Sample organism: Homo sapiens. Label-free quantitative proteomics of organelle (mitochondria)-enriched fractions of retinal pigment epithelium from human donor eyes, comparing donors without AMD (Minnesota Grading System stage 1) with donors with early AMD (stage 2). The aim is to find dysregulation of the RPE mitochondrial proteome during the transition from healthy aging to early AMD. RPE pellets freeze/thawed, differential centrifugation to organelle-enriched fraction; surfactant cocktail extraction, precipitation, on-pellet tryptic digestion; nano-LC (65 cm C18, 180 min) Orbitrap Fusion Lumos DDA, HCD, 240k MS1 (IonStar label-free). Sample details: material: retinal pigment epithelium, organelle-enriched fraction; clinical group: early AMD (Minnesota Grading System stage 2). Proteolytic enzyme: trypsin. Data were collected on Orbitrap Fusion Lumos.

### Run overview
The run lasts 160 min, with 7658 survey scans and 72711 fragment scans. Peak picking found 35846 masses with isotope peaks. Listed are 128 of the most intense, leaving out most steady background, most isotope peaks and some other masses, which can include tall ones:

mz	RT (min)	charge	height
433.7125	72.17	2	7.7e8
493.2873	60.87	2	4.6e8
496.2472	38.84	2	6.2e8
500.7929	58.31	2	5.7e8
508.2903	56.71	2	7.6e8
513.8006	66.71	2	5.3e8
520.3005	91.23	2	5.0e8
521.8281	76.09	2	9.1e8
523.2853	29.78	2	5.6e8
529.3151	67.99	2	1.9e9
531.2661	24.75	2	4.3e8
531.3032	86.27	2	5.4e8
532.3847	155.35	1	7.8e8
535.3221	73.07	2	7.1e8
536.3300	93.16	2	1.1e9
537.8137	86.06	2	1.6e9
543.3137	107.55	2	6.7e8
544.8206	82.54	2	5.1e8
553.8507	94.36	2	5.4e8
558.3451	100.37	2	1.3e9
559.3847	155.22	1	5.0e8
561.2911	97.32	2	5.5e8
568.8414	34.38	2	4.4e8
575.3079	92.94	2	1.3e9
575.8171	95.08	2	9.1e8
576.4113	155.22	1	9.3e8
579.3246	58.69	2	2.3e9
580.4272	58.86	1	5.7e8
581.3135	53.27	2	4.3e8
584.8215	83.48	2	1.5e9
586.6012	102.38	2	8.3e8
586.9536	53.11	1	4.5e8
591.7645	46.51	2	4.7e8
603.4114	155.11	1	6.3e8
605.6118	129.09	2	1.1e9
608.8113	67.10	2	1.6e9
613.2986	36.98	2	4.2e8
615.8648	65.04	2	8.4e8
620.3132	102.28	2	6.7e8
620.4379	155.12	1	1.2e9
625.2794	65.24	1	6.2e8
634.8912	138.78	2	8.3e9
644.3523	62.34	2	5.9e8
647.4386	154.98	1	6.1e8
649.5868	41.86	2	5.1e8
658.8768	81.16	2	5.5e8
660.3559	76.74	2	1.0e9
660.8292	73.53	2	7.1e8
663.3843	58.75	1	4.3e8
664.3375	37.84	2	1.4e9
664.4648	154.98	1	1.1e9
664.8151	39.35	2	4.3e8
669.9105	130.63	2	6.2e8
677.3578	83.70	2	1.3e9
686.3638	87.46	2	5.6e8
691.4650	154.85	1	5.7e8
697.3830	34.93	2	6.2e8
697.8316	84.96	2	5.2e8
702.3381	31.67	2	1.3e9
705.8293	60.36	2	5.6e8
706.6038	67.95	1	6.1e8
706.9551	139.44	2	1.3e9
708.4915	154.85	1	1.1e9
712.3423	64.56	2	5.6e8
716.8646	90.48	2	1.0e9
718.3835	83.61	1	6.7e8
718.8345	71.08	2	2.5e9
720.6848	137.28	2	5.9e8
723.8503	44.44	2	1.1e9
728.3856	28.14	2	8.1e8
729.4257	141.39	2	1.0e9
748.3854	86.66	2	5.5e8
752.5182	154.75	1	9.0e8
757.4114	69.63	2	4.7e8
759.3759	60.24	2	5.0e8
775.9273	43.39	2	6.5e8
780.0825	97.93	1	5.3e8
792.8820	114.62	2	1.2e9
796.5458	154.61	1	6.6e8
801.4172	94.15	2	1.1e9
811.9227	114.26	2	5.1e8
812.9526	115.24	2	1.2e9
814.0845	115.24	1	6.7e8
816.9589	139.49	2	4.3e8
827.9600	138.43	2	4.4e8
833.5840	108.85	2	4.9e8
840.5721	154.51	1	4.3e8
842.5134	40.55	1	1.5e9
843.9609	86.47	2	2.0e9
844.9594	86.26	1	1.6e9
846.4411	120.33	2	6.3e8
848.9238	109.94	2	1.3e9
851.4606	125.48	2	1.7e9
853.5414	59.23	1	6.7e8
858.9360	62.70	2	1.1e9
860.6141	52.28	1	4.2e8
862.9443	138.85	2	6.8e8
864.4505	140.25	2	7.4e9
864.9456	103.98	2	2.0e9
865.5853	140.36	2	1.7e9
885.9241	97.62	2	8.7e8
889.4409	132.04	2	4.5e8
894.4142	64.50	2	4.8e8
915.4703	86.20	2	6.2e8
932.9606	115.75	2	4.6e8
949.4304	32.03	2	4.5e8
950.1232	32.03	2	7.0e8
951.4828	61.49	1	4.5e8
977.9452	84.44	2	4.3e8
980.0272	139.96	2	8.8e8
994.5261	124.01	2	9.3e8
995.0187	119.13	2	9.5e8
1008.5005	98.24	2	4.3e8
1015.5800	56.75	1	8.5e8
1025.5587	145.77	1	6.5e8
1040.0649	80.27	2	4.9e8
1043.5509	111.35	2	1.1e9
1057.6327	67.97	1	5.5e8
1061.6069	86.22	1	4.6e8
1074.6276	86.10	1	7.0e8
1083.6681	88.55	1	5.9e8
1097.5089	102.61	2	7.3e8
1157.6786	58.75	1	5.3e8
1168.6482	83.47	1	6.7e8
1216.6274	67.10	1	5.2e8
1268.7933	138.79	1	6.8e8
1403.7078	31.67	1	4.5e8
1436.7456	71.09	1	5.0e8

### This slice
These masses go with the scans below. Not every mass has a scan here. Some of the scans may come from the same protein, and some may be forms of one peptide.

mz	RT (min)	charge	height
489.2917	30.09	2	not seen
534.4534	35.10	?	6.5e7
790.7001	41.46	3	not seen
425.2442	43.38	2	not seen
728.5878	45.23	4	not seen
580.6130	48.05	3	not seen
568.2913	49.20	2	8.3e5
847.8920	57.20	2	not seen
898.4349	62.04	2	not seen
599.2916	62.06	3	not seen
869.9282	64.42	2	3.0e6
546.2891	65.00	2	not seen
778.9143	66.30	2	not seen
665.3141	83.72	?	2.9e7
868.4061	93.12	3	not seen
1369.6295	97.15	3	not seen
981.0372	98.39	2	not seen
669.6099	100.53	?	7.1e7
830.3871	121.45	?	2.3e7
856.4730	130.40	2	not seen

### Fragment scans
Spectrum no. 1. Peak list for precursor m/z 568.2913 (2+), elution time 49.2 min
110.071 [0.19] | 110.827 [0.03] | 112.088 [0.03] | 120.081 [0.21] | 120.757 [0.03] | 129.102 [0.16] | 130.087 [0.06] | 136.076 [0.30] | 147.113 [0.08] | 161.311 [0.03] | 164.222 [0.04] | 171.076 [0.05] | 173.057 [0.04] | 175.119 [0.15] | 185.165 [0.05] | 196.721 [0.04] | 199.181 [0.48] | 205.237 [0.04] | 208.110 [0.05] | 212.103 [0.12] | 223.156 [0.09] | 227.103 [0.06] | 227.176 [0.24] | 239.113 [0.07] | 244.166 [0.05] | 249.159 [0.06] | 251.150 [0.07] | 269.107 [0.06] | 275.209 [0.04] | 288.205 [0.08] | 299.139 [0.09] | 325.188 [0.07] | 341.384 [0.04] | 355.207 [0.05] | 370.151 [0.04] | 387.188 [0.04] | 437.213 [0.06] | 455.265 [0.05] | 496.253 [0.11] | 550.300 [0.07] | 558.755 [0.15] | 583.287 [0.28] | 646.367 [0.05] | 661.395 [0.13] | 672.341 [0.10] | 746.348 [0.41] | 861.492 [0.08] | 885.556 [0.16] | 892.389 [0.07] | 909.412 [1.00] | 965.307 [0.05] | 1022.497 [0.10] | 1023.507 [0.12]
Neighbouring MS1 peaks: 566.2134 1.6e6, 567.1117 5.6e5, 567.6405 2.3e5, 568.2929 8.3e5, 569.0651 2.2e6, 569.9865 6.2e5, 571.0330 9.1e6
Putative peptide: ILYYSGYTR, probability 99%
Fragment ions:
  175.119 y1 +R
  496.253 y4 +GYT
  583.287 y5 +S
  746.348 y6 +Y
  909.412 y7 +Y
  1022.497 y8 +L
  227.176 b2 +IL
  892.389 y7-NH3
  199.181 a2
  112.088 R-NH3 immonium
  136.076 Y immonium
  1023.507 y8 isotope

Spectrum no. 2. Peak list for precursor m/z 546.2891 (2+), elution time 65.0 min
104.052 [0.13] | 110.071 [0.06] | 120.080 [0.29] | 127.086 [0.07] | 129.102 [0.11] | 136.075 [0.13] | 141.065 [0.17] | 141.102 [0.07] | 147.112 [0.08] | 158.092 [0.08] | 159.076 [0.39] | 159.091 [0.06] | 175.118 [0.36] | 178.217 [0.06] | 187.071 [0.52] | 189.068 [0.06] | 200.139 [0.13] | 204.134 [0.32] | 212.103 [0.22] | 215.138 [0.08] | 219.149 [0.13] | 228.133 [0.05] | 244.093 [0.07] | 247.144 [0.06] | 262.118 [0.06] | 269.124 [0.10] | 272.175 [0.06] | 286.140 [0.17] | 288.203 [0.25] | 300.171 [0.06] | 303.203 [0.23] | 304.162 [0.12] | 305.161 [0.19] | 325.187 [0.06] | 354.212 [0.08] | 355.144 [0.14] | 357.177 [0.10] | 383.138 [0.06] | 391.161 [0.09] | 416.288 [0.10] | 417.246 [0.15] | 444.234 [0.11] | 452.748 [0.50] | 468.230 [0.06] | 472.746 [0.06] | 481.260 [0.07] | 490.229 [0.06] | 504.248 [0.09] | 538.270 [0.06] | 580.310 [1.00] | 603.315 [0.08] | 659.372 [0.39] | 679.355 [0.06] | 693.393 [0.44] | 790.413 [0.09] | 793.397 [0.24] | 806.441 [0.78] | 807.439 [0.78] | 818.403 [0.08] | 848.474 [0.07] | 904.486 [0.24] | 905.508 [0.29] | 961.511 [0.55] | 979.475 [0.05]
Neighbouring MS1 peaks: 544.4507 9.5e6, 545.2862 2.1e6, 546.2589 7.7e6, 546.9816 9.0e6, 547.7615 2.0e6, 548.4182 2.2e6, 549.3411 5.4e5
Putative peptide: GEVFNELVGK, probability 99%
Fragment ions:
  147.112 y1 +K
  204.134 y2 +G
  303.203 y3 +V
  416.288 y4 +L
  659.372 y6 +NE
  806.441 y7 +F
  905.508 y8 +V
  187.071 b2 +GE
  286.140 b3 +V
  129.102 y1-H2O
  159.076 a2
  357.177 internal NEL
  391.161 internal FNE
  490.229 internal EVFN
  504.248 internal FNEL
  120.080 F immonium
Probably mixed in: MGPNIYELR (2+, m/z 546.78): y1 175.118, b2 189.068, y2 288.203, y3 417.246, y4 580.310, y5 693.393, y6 807.439, y7 904.486, y8 961.511

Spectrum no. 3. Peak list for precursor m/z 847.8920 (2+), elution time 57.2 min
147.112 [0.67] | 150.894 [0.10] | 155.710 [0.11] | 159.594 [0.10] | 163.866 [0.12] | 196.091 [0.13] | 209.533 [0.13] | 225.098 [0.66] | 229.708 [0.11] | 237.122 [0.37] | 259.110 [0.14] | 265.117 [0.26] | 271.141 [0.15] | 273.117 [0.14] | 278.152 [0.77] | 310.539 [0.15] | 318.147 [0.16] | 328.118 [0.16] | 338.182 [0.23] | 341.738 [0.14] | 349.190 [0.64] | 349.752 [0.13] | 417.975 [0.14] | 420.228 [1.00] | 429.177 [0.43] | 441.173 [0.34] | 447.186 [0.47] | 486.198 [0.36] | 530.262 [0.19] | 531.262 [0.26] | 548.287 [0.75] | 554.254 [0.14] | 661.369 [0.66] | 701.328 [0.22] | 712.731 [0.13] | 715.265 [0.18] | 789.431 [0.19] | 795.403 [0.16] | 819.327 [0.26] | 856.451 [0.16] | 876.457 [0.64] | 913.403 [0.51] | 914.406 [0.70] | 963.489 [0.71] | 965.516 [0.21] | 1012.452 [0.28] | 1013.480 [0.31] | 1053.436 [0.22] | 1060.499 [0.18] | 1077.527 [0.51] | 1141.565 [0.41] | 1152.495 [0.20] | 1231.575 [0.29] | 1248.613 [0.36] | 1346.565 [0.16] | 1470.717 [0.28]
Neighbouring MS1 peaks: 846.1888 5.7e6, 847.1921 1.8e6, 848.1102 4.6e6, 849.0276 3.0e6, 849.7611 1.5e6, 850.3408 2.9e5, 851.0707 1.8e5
Putative peptide: [Gln->pyro-Glu]-QAYTGNNSSQIQAAMK, probability 99%
Fragment ions:
  147.112 y1 +K
  278.152 y2 +M
  349.190 y3 +A
  420.228 y4 +A
  548.287 y5 +Q
  661.369 y6 +I
  789.431 y7 +Q
  876.457 y8 +S
  963.489 y9 +S
  1077.527 y10 +N
  1248.613 y12 +GN
  447.186 b4
  819.327 b8
  531.262 y5-NH3
  1060.499 y10-NH3
  530.262 y10-H2O++
  1231.575 y12-NH3
  429.177 b4-H2O
  486.198 b5-H2O
  715.265 b7-NH3
  318.147 a3
  237.122 internal YT-CO
  265.117 internal YT
  271.141 internal QAA
  273.117 internal TGN

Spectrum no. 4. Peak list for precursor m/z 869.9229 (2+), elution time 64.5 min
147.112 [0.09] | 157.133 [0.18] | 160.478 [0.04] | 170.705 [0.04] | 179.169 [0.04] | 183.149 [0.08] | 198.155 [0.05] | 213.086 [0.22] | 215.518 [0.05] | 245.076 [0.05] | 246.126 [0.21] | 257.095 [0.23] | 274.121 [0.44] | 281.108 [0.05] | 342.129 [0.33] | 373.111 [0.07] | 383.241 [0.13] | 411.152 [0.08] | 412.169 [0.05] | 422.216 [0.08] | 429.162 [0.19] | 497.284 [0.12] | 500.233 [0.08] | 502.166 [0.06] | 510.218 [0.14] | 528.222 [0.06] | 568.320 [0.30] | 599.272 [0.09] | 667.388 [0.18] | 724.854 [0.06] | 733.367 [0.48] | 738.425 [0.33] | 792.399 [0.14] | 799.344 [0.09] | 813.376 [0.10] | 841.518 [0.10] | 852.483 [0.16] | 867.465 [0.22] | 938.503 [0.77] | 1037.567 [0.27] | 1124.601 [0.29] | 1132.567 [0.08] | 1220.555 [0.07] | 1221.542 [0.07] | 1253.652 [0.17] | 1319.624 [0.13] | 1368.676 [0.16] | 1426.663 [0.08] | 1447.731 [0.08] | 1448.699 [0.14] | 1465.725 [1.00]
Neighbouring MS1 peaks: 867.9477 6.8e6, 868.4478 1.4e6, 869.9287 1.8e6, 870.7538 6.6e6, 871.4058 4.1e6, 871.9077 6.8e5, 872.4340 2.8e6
Putative peptide: IC[Carbamidomethyl]PDESVAEAVANHVK, probability 99%
Fragment ions:
  147.112 y1 +K
  383.241 y3 +HV
  497.284 y4 +N
  568.320 y5 +A
  667.388 y6 +V
  738.425 y7 +A
  867.465 y8 +E
  938.503 y9 +A
  1037.567 y10 +V
  1124.601 y11 +S
  1253.652 y12 +E
  1368.676 y13 +D
  1465.725 y14 +P
  733.367 y14++
  813.376 y15++ +C[Carbamidomethyl]
  274.121 b2 +IC[Carbamidomethyl]
  1447.731 y14-H2O
  1448.699 y14-NH3
  724.854 y14-NH3++
  246.126 a2
  213.086 internal PD
  245.076 internal DE
  342.129 internal PDE
  422.216 internal VANH
  429.162 internal PDES

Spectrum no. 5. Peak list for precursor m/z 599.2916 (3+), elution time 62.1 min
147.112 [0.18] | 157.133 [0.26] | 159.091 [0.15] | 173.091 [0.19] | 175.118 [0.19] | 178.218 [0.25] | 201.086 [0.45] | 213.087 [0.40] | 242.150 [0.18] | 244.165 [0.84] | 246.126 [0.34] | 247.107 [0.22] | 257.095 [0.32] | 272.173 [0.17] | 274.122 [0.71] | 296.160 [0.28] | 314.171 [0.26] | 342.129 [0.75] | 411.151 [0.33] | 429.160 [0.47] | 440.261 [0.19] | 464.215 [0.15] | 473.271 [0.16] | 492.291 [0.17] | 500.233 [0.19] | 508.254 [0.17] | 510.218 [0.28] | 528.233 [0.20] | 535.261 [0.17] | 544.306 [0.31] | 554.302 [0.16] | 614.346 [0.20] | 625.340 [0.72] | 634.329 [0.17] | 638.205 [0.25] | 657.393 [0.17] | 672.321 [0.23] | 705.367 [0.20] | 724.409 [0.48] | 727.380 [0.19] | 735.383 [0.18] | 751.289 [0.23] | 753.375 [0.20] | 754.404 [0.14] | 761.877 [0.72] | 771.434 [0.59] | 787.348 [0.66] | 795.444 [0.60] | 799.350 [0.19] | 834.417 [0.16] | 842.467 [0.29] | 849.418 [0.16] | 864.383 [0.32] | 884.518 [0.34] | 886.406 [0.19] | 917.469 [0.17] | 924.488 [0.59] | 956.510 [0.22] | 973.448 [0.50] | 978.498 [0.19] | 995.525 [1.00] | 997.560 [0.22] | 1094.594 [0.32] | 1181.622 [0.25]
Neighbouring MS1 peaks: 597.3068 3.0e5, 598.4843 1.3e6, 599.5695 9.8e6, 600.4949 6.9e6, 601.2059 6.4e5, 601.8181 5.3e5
Compared with scan 4, the neutral mass is about 57.02 Da heavier. The peaks in common include scan 4's b2 and y1. Moved by the same mass: that scan's y3 to 440.261, y4 to 554.302, y5 to 625.340, y6 to 724.409, y7 to 795.444.
Putative peptide: IC[Carbamidomethyl]PDESVAEAVANH[Carbamidomethyl]VK, probability 70%; or another sequence or form, probability 30%
Fragment ions:
  147.112 y1 +K
  440.261 y3 +H[Carbamidomethyl]V
  554.302 y4 +N
  625.340 y5 +A
  724.409 y6 +V
  795.444 y7 +A
  924.488 y8 +E
  995.525 y9 +A
  1094.594 y10 +V
  1181.622 y11 +S
  761.877 y14++ +PDE
  508.254 y14+++
  274.122 b2 +IC[Carbamidomethyl]
  978.498 y9-NH3
  246.126 a2
  242.150 internal AVA
  342.129 internal PDE
  429.160 internal PDES
  528.233 internal PDESV

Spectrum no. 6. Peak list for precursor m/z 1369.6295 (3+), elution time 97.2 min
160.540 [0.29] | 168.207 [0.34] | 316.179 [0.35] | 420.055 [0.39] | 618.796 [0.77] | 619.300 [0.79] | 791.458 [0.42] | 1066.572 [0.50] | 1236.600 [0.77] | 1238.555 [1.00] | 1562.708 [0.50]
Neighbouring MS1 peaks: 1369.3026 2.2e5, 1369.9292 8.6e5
Putative peptide: RGSMYMQQQQPLLSTQDFNMAADIDPQNADVYHHR via the M+1 peak, probability 60%; or another sequence or form, probability 40%
Fragment ions:
  1236.600 y10
  618.796 y10++
  1562.708 y27++
  1238.555 b10
  619.300 y10++ isotope

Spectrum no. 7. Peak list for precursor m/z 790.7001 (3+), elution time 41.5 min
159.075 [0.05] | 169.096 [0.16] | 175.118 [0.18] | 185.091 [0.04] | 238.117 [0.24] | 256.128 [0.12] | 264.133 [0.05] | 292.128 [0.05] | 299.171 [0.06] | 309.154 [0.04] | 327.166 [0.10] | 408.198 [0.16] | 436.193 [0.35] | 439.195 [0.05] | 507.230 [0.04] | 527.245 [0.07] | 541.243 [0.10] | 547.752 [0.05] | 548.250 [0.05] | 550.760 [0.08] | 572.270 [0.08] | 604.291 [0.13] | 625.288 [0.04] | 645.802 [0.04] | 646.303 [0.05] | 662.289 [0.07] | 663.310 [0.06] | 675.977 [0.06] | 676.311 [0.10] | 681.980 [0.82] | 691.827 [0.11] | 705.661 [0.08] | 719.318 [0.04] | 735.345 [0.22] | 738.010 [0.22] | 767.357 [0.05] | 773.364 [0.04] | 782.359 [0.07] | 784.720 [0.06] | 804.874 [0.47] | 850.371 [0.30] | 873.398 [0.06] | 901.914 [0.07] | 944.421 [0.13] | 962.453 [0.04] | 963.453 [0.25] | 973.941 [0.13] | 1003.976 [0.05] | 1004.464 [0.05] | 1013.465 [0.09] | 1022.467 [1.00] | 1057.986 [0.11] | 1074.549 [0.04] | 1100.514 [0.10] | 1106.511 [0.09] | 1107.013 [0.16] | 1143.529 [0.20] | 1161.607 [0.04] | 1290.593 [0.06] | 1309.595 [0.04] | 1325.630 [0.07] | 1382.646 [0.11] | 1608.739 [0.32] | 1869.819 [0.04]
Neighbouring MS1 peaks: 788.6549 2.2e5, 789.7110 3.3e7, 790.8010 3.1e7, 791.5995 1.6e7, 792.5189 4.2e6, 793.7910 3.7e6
Putative peptide: ASPAPGSGHPEGPGAHLDMNSLDR, probability 99%
Fragment ions:
  175.118 y1 +R
  735.345 y6
  850.371 y7 +D
  963.453 y8 +L
  1100.514 y9 +H
  550.760 y9++
  1325.630 y12 +PGA
  663.310 y12++
  1382.646 y13 +G
  691.827 y13++
  1608.739 y15 +PE
  804.874 y15++
  873.398 y16++ +H
  901.914 y17++ +G
  973.941 y19++ +GS
  1022.467 y20++ +P
  1057.986 y21++ +A
  705.661 y21+++
  1106.511 y22++ +P
  738.010 y22+++
  159.075 b2 +AS
  256.128 b3 +P
  327.166 b4 +A
  625.288 b8
  1013.465 y20-H2O++
  238.117 b3-H2O
  309.154 b4-H2O
  299.171 a4
  169.096 internal PA
  185.091 internal SP
  436.193 internal PGSGH
  1107.013 y22++ isotope

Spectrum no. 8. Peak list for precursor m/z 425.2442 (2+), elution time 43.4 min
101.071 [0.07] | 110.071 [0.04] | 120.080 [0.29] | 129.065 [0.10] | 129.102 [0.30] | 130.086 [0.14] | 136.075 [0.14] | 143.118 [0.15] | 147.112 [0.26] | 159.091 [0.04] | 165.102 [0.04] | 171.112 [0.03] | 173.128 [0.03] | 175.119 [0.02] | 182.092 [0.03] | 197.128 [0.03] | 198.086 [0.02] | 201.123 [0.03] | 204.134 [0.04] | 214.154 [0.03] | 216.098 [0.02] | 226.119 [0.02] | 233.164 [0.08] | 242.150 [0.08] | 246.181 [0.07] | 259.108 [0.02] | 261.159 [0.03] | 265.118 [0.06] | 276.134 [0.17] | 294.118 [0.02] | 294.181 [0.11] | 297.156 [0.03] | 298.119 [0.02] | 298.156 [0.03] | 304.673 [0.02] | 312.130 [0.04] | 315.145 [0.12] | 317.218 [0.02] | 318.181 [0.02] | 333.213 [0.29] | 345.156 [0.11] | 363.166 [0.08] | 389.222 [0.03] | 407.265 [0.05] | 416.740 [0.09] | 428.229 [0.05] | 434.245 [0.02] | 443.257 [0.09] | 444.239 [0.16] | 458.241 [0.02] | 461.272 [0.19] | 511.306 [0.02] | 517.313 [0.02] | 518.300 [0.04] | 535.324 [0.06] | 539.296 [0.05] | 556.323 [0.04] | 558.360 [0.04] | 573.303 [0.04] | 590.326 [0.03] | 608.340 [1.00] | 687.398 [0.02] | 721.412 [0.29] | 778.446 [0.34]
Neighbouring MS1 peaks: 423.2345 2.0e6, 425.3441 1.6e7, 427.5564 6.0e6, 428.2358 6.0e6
Putative peptide: AGIFQSVK, probability 99%
Fragment ions:
  147.112 y1 +K
  246.181 y2 +V
  333.213 y3 +S
  461.272 y4 +Q
  608.340 y5 +F
  304.673 y5++
  778.446 y7 +GI
  129.065 b2 +AG
  242.150 b3 +I
  389.222 b4 +F
  129.102 y1-H2O
  130.086 y1-NH3
  443.257 y4-H2O
  590.326 y5-H2O
  101.071 a2
  214.154 a3
  143.118 internal GI-CO
  171.112 internal GI
  198.086 internal QS-H2O
  216.098 internal QS
  233.164 internal IF-CO
  261.159 internal IF
  276.134 internal FQ
  318.181 internal GIF
  345.156 internal FQS-H2O
  363.166 internal FQS
  120.080 F immonium

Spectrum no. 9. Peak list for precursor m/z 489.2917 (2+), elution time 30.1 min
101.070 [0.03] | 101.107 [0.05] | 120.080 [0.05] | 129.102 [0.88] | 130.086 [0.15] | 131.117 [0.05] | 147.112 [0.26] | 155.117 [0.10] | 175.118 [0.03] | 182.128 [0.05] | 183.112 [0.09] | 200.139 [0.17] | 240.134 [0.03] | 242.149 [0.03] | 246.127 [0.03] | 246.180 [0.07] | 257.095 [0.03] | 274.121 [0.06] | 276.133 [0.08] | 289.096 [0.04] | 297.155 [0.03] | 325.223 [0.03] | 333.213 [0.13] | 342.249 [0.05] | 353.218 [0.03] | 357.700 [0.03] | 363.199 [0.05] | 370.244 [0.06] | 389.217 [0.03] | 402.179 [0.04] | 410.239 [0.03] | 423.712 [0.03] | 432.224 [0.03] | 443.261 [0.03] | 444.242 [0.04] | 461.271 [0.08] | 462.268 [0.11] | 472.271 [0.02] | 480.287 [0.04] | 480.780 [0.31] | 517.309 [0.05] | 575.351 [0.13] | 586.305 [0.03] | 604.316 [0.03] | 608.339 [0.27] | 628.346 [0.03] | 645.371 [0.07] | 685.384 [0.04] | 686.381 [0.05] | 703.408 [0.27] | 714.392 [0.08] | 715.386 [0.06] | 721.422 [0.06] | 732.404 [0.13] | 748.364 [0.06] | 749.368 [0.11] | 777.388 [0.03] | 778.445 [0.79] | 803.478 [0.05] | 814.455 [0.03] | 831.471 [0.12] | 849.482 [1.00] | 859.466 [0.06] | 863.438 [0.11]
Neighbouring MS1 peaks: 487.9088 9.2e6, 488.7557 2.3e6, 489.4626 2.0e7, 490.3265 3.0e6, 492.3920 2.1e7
Against scan 8, this peptide measures about 128.10 Da heavier. The peaks in common include that scan's y1, y2, y3, y4, y5 and y7. Moved by the same mass: scan 8's b3 to 370.244 (b4 here), b4 to 517.309 (b5 here).
Putative peptide: KAGIFQSVK, probability 99%
Fragment ions:
  147.112 y1 +K
  246.180 y2 +V
  333.213 y3 +S
  461.271 y4 +Q
  608.339 y5 +F
  721.422 y6 +I
  778.445 y7 +G
  849.482 y8 +A
  200.139 b2 +KA
  370.244 b4 +GI
  517.309 b5 +F
  645.371 b6 +Q
  732.404 b7 +S
  831.471 b8 +V
  129.102 y1-H2O
  130.086 y1-NH3
  443.261 y4-H2O
  444.242 y4-NH3
  703.408 y6-H2O
  182.128 b2-H2O
  183.112 b2-NH3
  240.134 b3-NH3
  353.218 b4-NH3
  628.346 b6-NH3
  714.392 b7-H2O
  357.700 b7-H2O++
  101.107 a1
  342.249 a4
  803.478 a8
  480.287 parent-H2O++
  480.780 parent-NH3++
  242.149 internal AGI
  276.133 internal FQ
  389.217 internal IFQ
  101.070 Q immonium
  120.080 F immonium

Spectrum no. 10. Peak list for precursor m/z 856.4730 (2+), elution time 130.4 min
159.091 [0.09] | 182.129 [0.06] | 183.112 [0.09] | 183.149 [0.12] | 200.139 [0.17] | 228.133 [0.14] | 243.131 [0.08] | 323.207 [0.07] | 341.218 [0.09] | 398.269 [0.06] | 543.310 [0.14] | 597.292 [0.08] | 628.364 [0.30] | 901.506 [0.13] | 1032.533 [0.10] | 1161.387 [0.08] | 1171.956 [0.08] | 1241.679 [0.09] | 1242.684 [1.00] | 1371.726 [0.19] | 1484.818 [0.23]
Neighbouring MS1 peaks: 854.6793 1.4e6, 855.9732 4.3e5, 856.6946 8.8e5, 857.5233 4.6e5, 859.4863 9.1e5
Putative peptide: QVLEPLMNLEVTVAR, probability 90%
Fragment ions:
  901.506 y8
  1242.684 y11 +PLM
  1371.726 y12 +E
  1484.818 y13 +L
  228.133 b2 +QV
  341.218 b3 +L
  323.207 b3-H2O
  200.139 a2
  243.131 internal LE

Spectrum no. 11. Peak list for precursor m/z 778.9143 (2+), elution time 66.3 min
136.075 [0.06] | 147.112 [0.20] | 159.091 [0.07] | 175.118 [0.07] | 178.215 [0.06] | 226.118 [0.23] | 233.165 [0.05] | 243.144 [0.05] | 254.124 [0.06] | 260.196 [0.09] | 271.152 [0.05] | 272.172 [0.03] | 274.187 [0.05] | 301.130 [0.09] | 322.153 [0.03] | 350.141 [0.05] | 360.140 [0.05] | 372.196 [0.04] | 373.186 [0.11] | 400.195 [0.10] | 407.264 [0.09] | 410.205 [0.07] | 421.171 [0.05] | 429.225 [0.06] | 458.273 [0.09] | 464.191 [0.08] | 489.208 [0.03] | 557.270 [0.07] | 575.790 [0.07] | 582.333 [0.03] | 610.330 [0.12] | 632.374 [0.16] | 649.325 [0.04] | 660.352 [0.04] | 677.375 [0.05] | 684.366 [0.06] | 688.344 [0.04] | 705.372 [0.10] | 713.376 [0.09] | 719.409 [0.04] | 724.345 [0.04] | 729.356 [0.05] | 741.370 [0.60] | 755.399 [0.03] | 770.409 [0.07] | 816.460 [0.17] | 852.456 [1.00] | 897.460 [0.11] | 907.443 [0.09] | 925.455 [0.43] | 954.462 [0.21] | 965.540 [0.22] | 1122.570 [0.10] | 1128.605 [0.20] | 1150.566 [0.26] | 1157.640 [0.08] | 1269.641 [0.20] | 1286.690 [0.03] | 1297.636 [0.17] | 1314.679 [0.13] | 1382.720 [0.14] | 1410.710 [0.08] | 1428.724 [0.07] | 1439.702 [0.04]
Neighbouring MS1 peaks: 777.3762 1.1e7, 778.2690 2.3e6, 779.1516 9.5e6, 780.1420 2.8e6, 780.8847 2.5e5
Putative peptide: NREPLMPSPQFIK, probability 99%
Fragment ions:
  147.112 y1 +K
  260.196 y2 +I
  407.264 y3 +F
  632.374 y5 +PQ
  719.409 y6 +S
  816.460 y7 +P
  1157.640 y10 +PLM
  1286.690 y11 +E
  271.152 b2 +NR
  400.195 b3 +E
  610.330 b5 +PL
  741.370 b6 +M
  925.455 b8 +PS
  1150.566 b10 +PQ
  575.790 b10++
  1297.636 b11 +F
  649.325 b11++
  1410.710 b12 +I
  1269.641 y11-NH3
  713.376 y12-NH3++
  254.124 b2-NH3
  724.345 b6-NH3
  907.443 b8-H2O
  372.196 a3
  582.333 a5
  897.460 a8
  1122.570 a10
  1382.720 a12
  770.409 parent-NH3++
  226.118 internal PQ
  373.186 internal PQF
  410.205 internal PSPQ
  557.270 internal PSPQF

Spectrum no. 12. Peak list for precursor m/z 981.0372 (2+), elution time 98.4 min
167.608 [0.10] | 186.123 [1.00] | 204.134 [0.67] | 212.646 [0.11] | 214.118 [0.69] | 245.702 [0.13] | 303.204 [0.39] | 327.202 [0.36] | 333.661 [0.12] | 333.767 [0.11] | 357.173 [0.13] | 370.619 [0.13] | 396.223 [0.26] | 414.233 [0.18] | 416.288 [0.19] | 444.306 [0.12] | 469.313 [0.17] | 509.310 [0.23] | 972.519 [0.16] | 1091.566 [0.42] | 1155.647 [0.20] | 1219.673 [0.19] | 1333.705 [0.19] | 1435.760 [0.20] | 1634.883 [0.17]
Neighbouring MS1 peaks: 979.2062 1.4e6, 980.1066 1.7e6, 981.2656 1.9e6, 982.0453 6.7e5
Relative to scan 2, this peptide measures about 869.50 Da heavier. Recurring here: that scan's y2, y3 and y4. Shifted by that mass: scan 2's b3 to 1155.647 (b11 here).
Putative peptide: NVLSLTNKGEVFNELVGK, probability 99%
Fragment ions:
  204.134 y2 +GK
  303.204 y3 +V
  416.288 y4 +L
  1091.566 y10
  1219.673 y11 +K
  1333.705 y12 +N
  1634.883 y15 +SLT
  214.118 b2 +NV
  327.202 b3 +L
  414.233 b4 +S
  1155.647 b11
  396.223 b4-H2O
  509.310 b5-H2O
  186.123 a2
  972.519 parent-NH3++

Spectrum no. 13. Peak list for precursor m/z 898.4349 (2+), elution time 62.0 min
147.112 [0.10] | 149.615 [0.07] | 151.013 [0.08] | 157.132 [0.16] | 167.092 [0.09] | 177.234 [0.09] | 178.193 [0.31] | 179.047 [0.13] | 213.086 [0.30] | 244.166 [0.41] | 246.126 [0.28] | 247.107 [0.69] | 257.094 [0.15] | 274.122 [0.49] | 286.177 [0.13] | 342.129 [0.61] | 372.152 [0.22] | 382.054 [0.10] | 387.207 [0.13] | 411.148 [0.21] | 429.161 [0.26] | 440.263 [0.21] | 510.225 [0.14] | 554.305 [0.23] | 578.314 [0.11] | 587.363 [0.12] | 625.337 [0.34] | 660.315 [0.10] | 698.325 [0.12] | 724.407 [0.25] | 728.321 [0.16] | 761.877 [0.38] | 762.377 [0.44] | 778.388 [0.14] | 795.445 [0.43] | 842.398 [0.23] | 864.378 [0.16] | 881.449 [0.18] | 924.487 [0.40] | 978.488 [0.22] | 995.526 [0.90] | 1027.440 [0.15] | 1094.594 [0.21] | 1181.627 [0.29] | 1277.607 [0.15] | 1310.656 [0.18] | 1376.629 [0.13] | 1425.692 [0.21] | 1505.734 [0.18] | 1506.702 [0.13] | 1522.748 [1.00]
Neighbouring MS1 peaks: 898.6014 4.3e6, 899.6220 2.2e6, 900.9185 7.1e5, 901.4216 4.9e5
Compared with scan 4, the neutral mass is about 57.02 Da heavier. Shared peaks include scan 4's b2 and y1. Moved by the same mass: scan 4's y3 to 440.263, y4 to 554.305, y5 to 625.337, y6 to 724.407, y7 to 795.445.
Putative peptide: IC[Carbamidomethyl]PDESVAEAVANH[Carbamidomethyl]VK, probability 75%; or another sequence or form, probability 25%
Fragment ions:
  147.112 y1 +K
  440.263 y3 +H[Carbamidomethyl]V
  554.305 y4 +N
  625.337 y5 +A
  724.407 y6 +V
  795.445 y7 +A
  924.487 y8 +E
  995.526 y9 +A
  1094.594 y10 +V
  1181.627 y11 +S
  1310.656 y12 +E
  1425.692 y13 +D
  1522.748 y14 +P
  761.877 y14++
  274.122 b2 +IC[Carbamidomethyl]
  1505.734 y14-NH3
  246.126 a2
  213.086 internal PD
  342.129 internal PDE
  429.161 internal PDES
  762.377 y14++ isotope

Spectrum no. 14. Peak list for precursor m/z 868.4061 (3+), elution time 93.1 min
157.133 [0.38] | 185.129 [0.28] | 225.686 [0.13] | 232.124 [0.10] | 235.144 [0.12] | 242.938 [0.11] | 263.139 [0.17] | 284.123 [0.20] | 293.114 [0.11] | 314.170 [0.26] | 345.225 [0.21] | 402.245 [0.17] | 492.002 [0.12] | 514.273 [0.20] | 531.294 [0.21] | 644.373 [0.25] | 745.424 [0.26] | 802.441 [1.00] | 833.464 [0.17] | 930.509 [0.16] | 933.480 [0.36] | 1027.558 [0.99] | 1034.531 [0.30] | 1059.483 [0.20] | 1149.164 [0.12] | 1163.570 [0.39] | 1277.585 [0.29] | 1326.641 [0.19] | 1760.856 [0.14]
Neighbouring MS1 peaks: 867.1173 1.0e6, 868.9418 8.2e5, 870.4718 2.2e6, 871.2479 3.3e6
Putative peptide: AIEIDNKC[Carbamidomethyl]DFAYETMGTIEVQR, probability 99%
Fragment ions:
  402.245 y3 +VQR
  531.294 y4 +E
  644.373 y5 +I
  745.424 y6 +T
  802.441 y7 +G
  933.480 y8 +M
  1034.531 y9 +T
  1163.570 y10 +E
  1326.641 y11 +Y
  185.129 b2 +AI
  314.170 b3 +E
  1059.483 b9
  1277.585 b11 +FA
  157.133 a2
  293.114 internal YE

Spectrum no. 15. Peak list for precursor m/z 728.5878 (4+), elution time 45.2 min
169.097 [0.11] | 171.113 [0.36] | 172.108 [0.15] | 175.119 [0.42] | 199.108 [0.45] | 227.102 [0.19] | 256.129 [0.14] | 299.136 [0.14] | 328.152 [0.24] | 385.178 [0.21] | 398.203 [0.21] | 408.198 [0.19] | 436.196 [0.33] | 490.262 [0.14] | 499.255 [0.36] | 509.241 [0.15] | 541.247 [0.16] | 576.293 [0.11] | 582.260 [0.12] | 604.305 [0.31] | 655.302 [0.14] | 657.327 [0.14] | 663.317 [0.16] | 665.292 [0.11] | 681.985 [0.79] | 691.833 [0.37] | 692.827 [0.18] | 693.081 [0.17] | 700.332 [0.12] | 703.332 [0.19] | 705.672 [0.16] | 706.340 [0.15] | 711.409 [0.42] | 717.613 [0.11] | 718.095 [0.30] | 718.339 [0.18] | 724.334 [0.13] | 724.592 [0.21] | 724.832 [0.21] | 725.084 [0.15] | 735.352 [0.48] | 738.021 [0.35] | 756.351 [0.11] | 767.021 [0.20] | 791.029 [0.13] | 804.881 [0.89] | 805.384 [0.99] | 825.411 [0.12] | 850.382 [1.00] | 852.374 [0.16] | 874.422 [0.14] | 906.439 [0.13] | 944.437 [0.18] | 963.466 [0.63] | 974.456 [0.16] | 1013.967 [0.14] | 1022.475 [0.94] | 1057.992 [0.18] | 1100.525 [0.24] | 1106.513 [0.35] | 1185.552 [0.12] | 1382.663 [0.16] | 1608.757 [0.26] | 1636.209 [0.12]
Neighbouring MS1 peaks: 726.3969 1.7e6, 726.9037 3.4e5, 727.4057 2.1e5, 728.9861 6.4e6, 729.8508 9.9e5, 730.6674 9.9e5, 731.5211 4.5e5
Putative peptide: TPEGRASPAPGSGHPEGPGAHLDMNSLDR via the M+1 peak, probability 90%
Fragment ions:
  175.119 y1 +R
  490.262 y4 +SLD
  604.305 y5 +N
  735.352 y6 +M
  850.382 y7 +D
  963.466 y8 +L
  1100.525 y9 +H
  663.317 y12++ +PGA
  1382.663 y13 +G
  691.833 y13++
  756.351 y14++ +E
  1608.757 y15 +P
  804.881 y15++
  1022.475 y20++
  681.985 y20+++
  1057.992 y21++ +A
  705.672 y21+++
  1106.513 y22++ +P
  738.021 y22+++
  767.021 y23+++ +S
  1185.552 y24++ +A
  199.108 b2 +TP
  328.152 b3 +E
  385.178 b4 +G
  700.332 b15++
  974.456 b21++
  874.422 b27+++
  1013.967 y20-NH3++
  171.113 a2
  169.097 internal PA
  227.102 internal PE
  256.129 internal ASP
  299.136 internal PGSG
  436.196 internal PGSGH
  509.241 internal PEGPGA
  805.384 y15++ isotope

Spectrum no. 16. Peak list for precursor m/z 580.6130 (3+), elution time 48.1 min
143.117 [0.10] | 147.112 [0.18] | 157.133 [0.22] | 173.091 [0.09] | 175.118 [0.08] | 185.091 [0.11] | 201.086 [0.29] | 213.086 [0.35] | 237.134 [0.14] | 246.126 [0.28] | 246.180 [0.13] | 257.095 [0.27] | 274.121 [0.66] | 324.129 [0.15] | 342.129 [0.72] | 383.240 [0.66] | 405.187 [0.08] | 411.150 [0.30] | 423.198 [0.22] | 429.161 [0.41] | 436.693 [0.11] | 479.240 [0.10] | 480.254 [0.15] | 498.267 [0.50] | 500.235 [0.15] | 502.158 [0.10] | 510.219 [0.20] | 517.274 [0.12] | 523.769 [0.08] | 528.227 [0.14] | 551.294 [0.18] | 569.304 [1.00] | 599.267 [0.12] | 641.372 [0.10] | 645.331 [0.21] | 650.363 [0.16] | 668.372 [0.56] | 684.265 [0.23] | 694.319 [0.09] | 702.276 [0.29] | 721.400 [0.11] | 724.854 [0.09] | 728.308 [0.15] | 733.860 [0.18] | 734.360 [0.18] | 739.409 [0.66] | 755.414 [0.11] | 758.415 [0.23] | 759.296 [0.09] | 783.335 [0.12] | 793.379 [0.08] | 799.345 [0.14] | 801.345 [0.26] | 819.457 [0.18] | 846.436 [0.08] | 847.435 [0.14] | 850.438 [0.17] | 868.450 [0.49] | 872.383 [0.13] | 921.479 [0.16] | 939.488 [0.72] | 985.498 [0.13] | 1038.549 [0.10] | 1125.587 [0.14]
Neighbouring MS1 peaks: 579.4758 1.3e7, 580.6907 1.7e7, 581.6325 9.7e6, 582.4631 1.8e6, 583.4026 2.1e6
Against scan 4, this peptide measures about 0.99 Da heavier. Recurring here: scan 4's b2, y1 and y3. Shifted by that mass: scan 4's y4 to 498.267, y5 to 569.304, y6 to 668.372, y7 to 739.409, y8 to 868.450.
Putative peptide: IC[Carbamidomethyl]PDESVAEAVAN[Deamidated]HVK, probability 99%
Fragment ions:
  147.112 y1 +K
  246.180 y2 +V
  383.240 y3 +H
  498.267 y4 +N[Deamidated]
  569.304 y5 +A
  668.372 y6 +V
  739.409 y7 +A
  868.450 y8 +E
  939.488 y9 +A
  1038.549 y10 +V
  1125.587 y11 +S
  733.860 y14++ +PDE
  274.121 b2 +IC[Carbamidomethyl]
  702.276 b6
  801.345 b7 +V
  872.383 b8 +A
  480.254 y4-H2O
  850.438 y8-H2O
  921.479 y9-H2O
  724.854 y14-H2O++
  684.265 b6-H2O
  783.335 b7-H2O
  246.126 a2
  173.091 internal AE-CO
  185.091 internal PD-CO
  201.086 internal AE
  213.086 internal PD
  237.134 internal HV
  324.129 internal AN[Deamidated]H
  342.129 internal PDE
  423.198 internal VAN[Deamidated]H
  429.161 internal PDES
  502.158 internal C[Carbamidomethyl]PDE
  528.227 internal PDESV
  599.267 internal PDESVA
  734.360 y14++ isotope

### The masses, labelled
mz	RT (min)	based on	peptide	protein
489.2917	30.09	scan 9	KAGIFQSVK	COX6C
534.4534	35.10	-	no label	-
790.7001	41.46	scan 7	ASPAPGSGHPEGPGAHLDMNSLDR	TOMM70
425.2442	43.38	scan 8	AGIFQSVK	COX6C
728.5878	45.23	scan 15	TPEGRASPAPGSGHPEGPGAHLDMNSLDR via the M+1 peak	TOMM70
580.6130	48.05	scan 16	IC[Carbamidomethyl]PDESVAEAVAN[Deamidated]HVK	IMPG2
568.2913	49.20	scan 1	ILYYSGYTR	GFM2
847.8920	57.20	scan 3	[Gln->pyro-Glu]-QAYTGNNSSQIQAAMK	TOMM70
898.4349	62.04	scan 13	IC[Carbamidomethyl]PDESVAEAVANH[Carbamidomethyl]VK (uncertain)	IMPG2, if the peptide is right
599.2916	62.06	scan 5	IC[Carbamidomethyl]PDESVAEAVANH[Carbamidomethyl]VK (uncertain)	IMPG2, if the peptide is right
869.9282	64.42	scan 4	IC[Carbamidomethyl]PDESVAEAVANHVK	IMPG2
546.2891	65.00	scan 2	GEVFNELVGK	ITGB1
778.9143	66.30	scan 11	NREPLMPSPQFIK	TOMM70
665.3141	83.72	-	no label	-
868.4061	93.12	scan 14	AIEIDNKC[Carbamidomethyl]DFAYETMGTIEVQR	TOMM70
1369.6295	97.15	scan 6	RGSMYMQQQQPLLSTQDFNMAADIDPQNADVYHHR via the M+1 peak (uncertain)	TOMM70, if the peptide is right
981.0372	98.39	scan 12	NVLSLTNKGEVFNELVGK	ITGB1
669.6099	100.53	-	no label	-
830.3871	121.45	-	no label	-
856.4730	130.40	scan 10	QVLEPLMNLEVTVAR	GFM2

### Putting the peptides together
- Scans 1 and 10: 2 peptides of Ribosome-releasing factor 2, mitochondrial (GFM2, Q969S9). These scans cover residues 90-98 and 684-698 of its 779 residues.
- Scans 2 and 12: 2 peptides of Integrin beta-1 (ITGB1, P05556). These scans cover residues 221-238 of its 798 residues.
- Scans 3, 7, 11, 14 and 15: 5 peptides of Mitochondrial import receptor subunit TOM70 (TOMM70, O94826). These scans cover residues 85-113, 246-258, 448-463 and 537-558 of its 608 residues. Scan 6 may belong here too.
- Scans 8 and 9: 2 peptides of Cytochrome c oxidase subunit 6C (COX6C, P09669). These scans cover residues 67-75 of its 75 residues.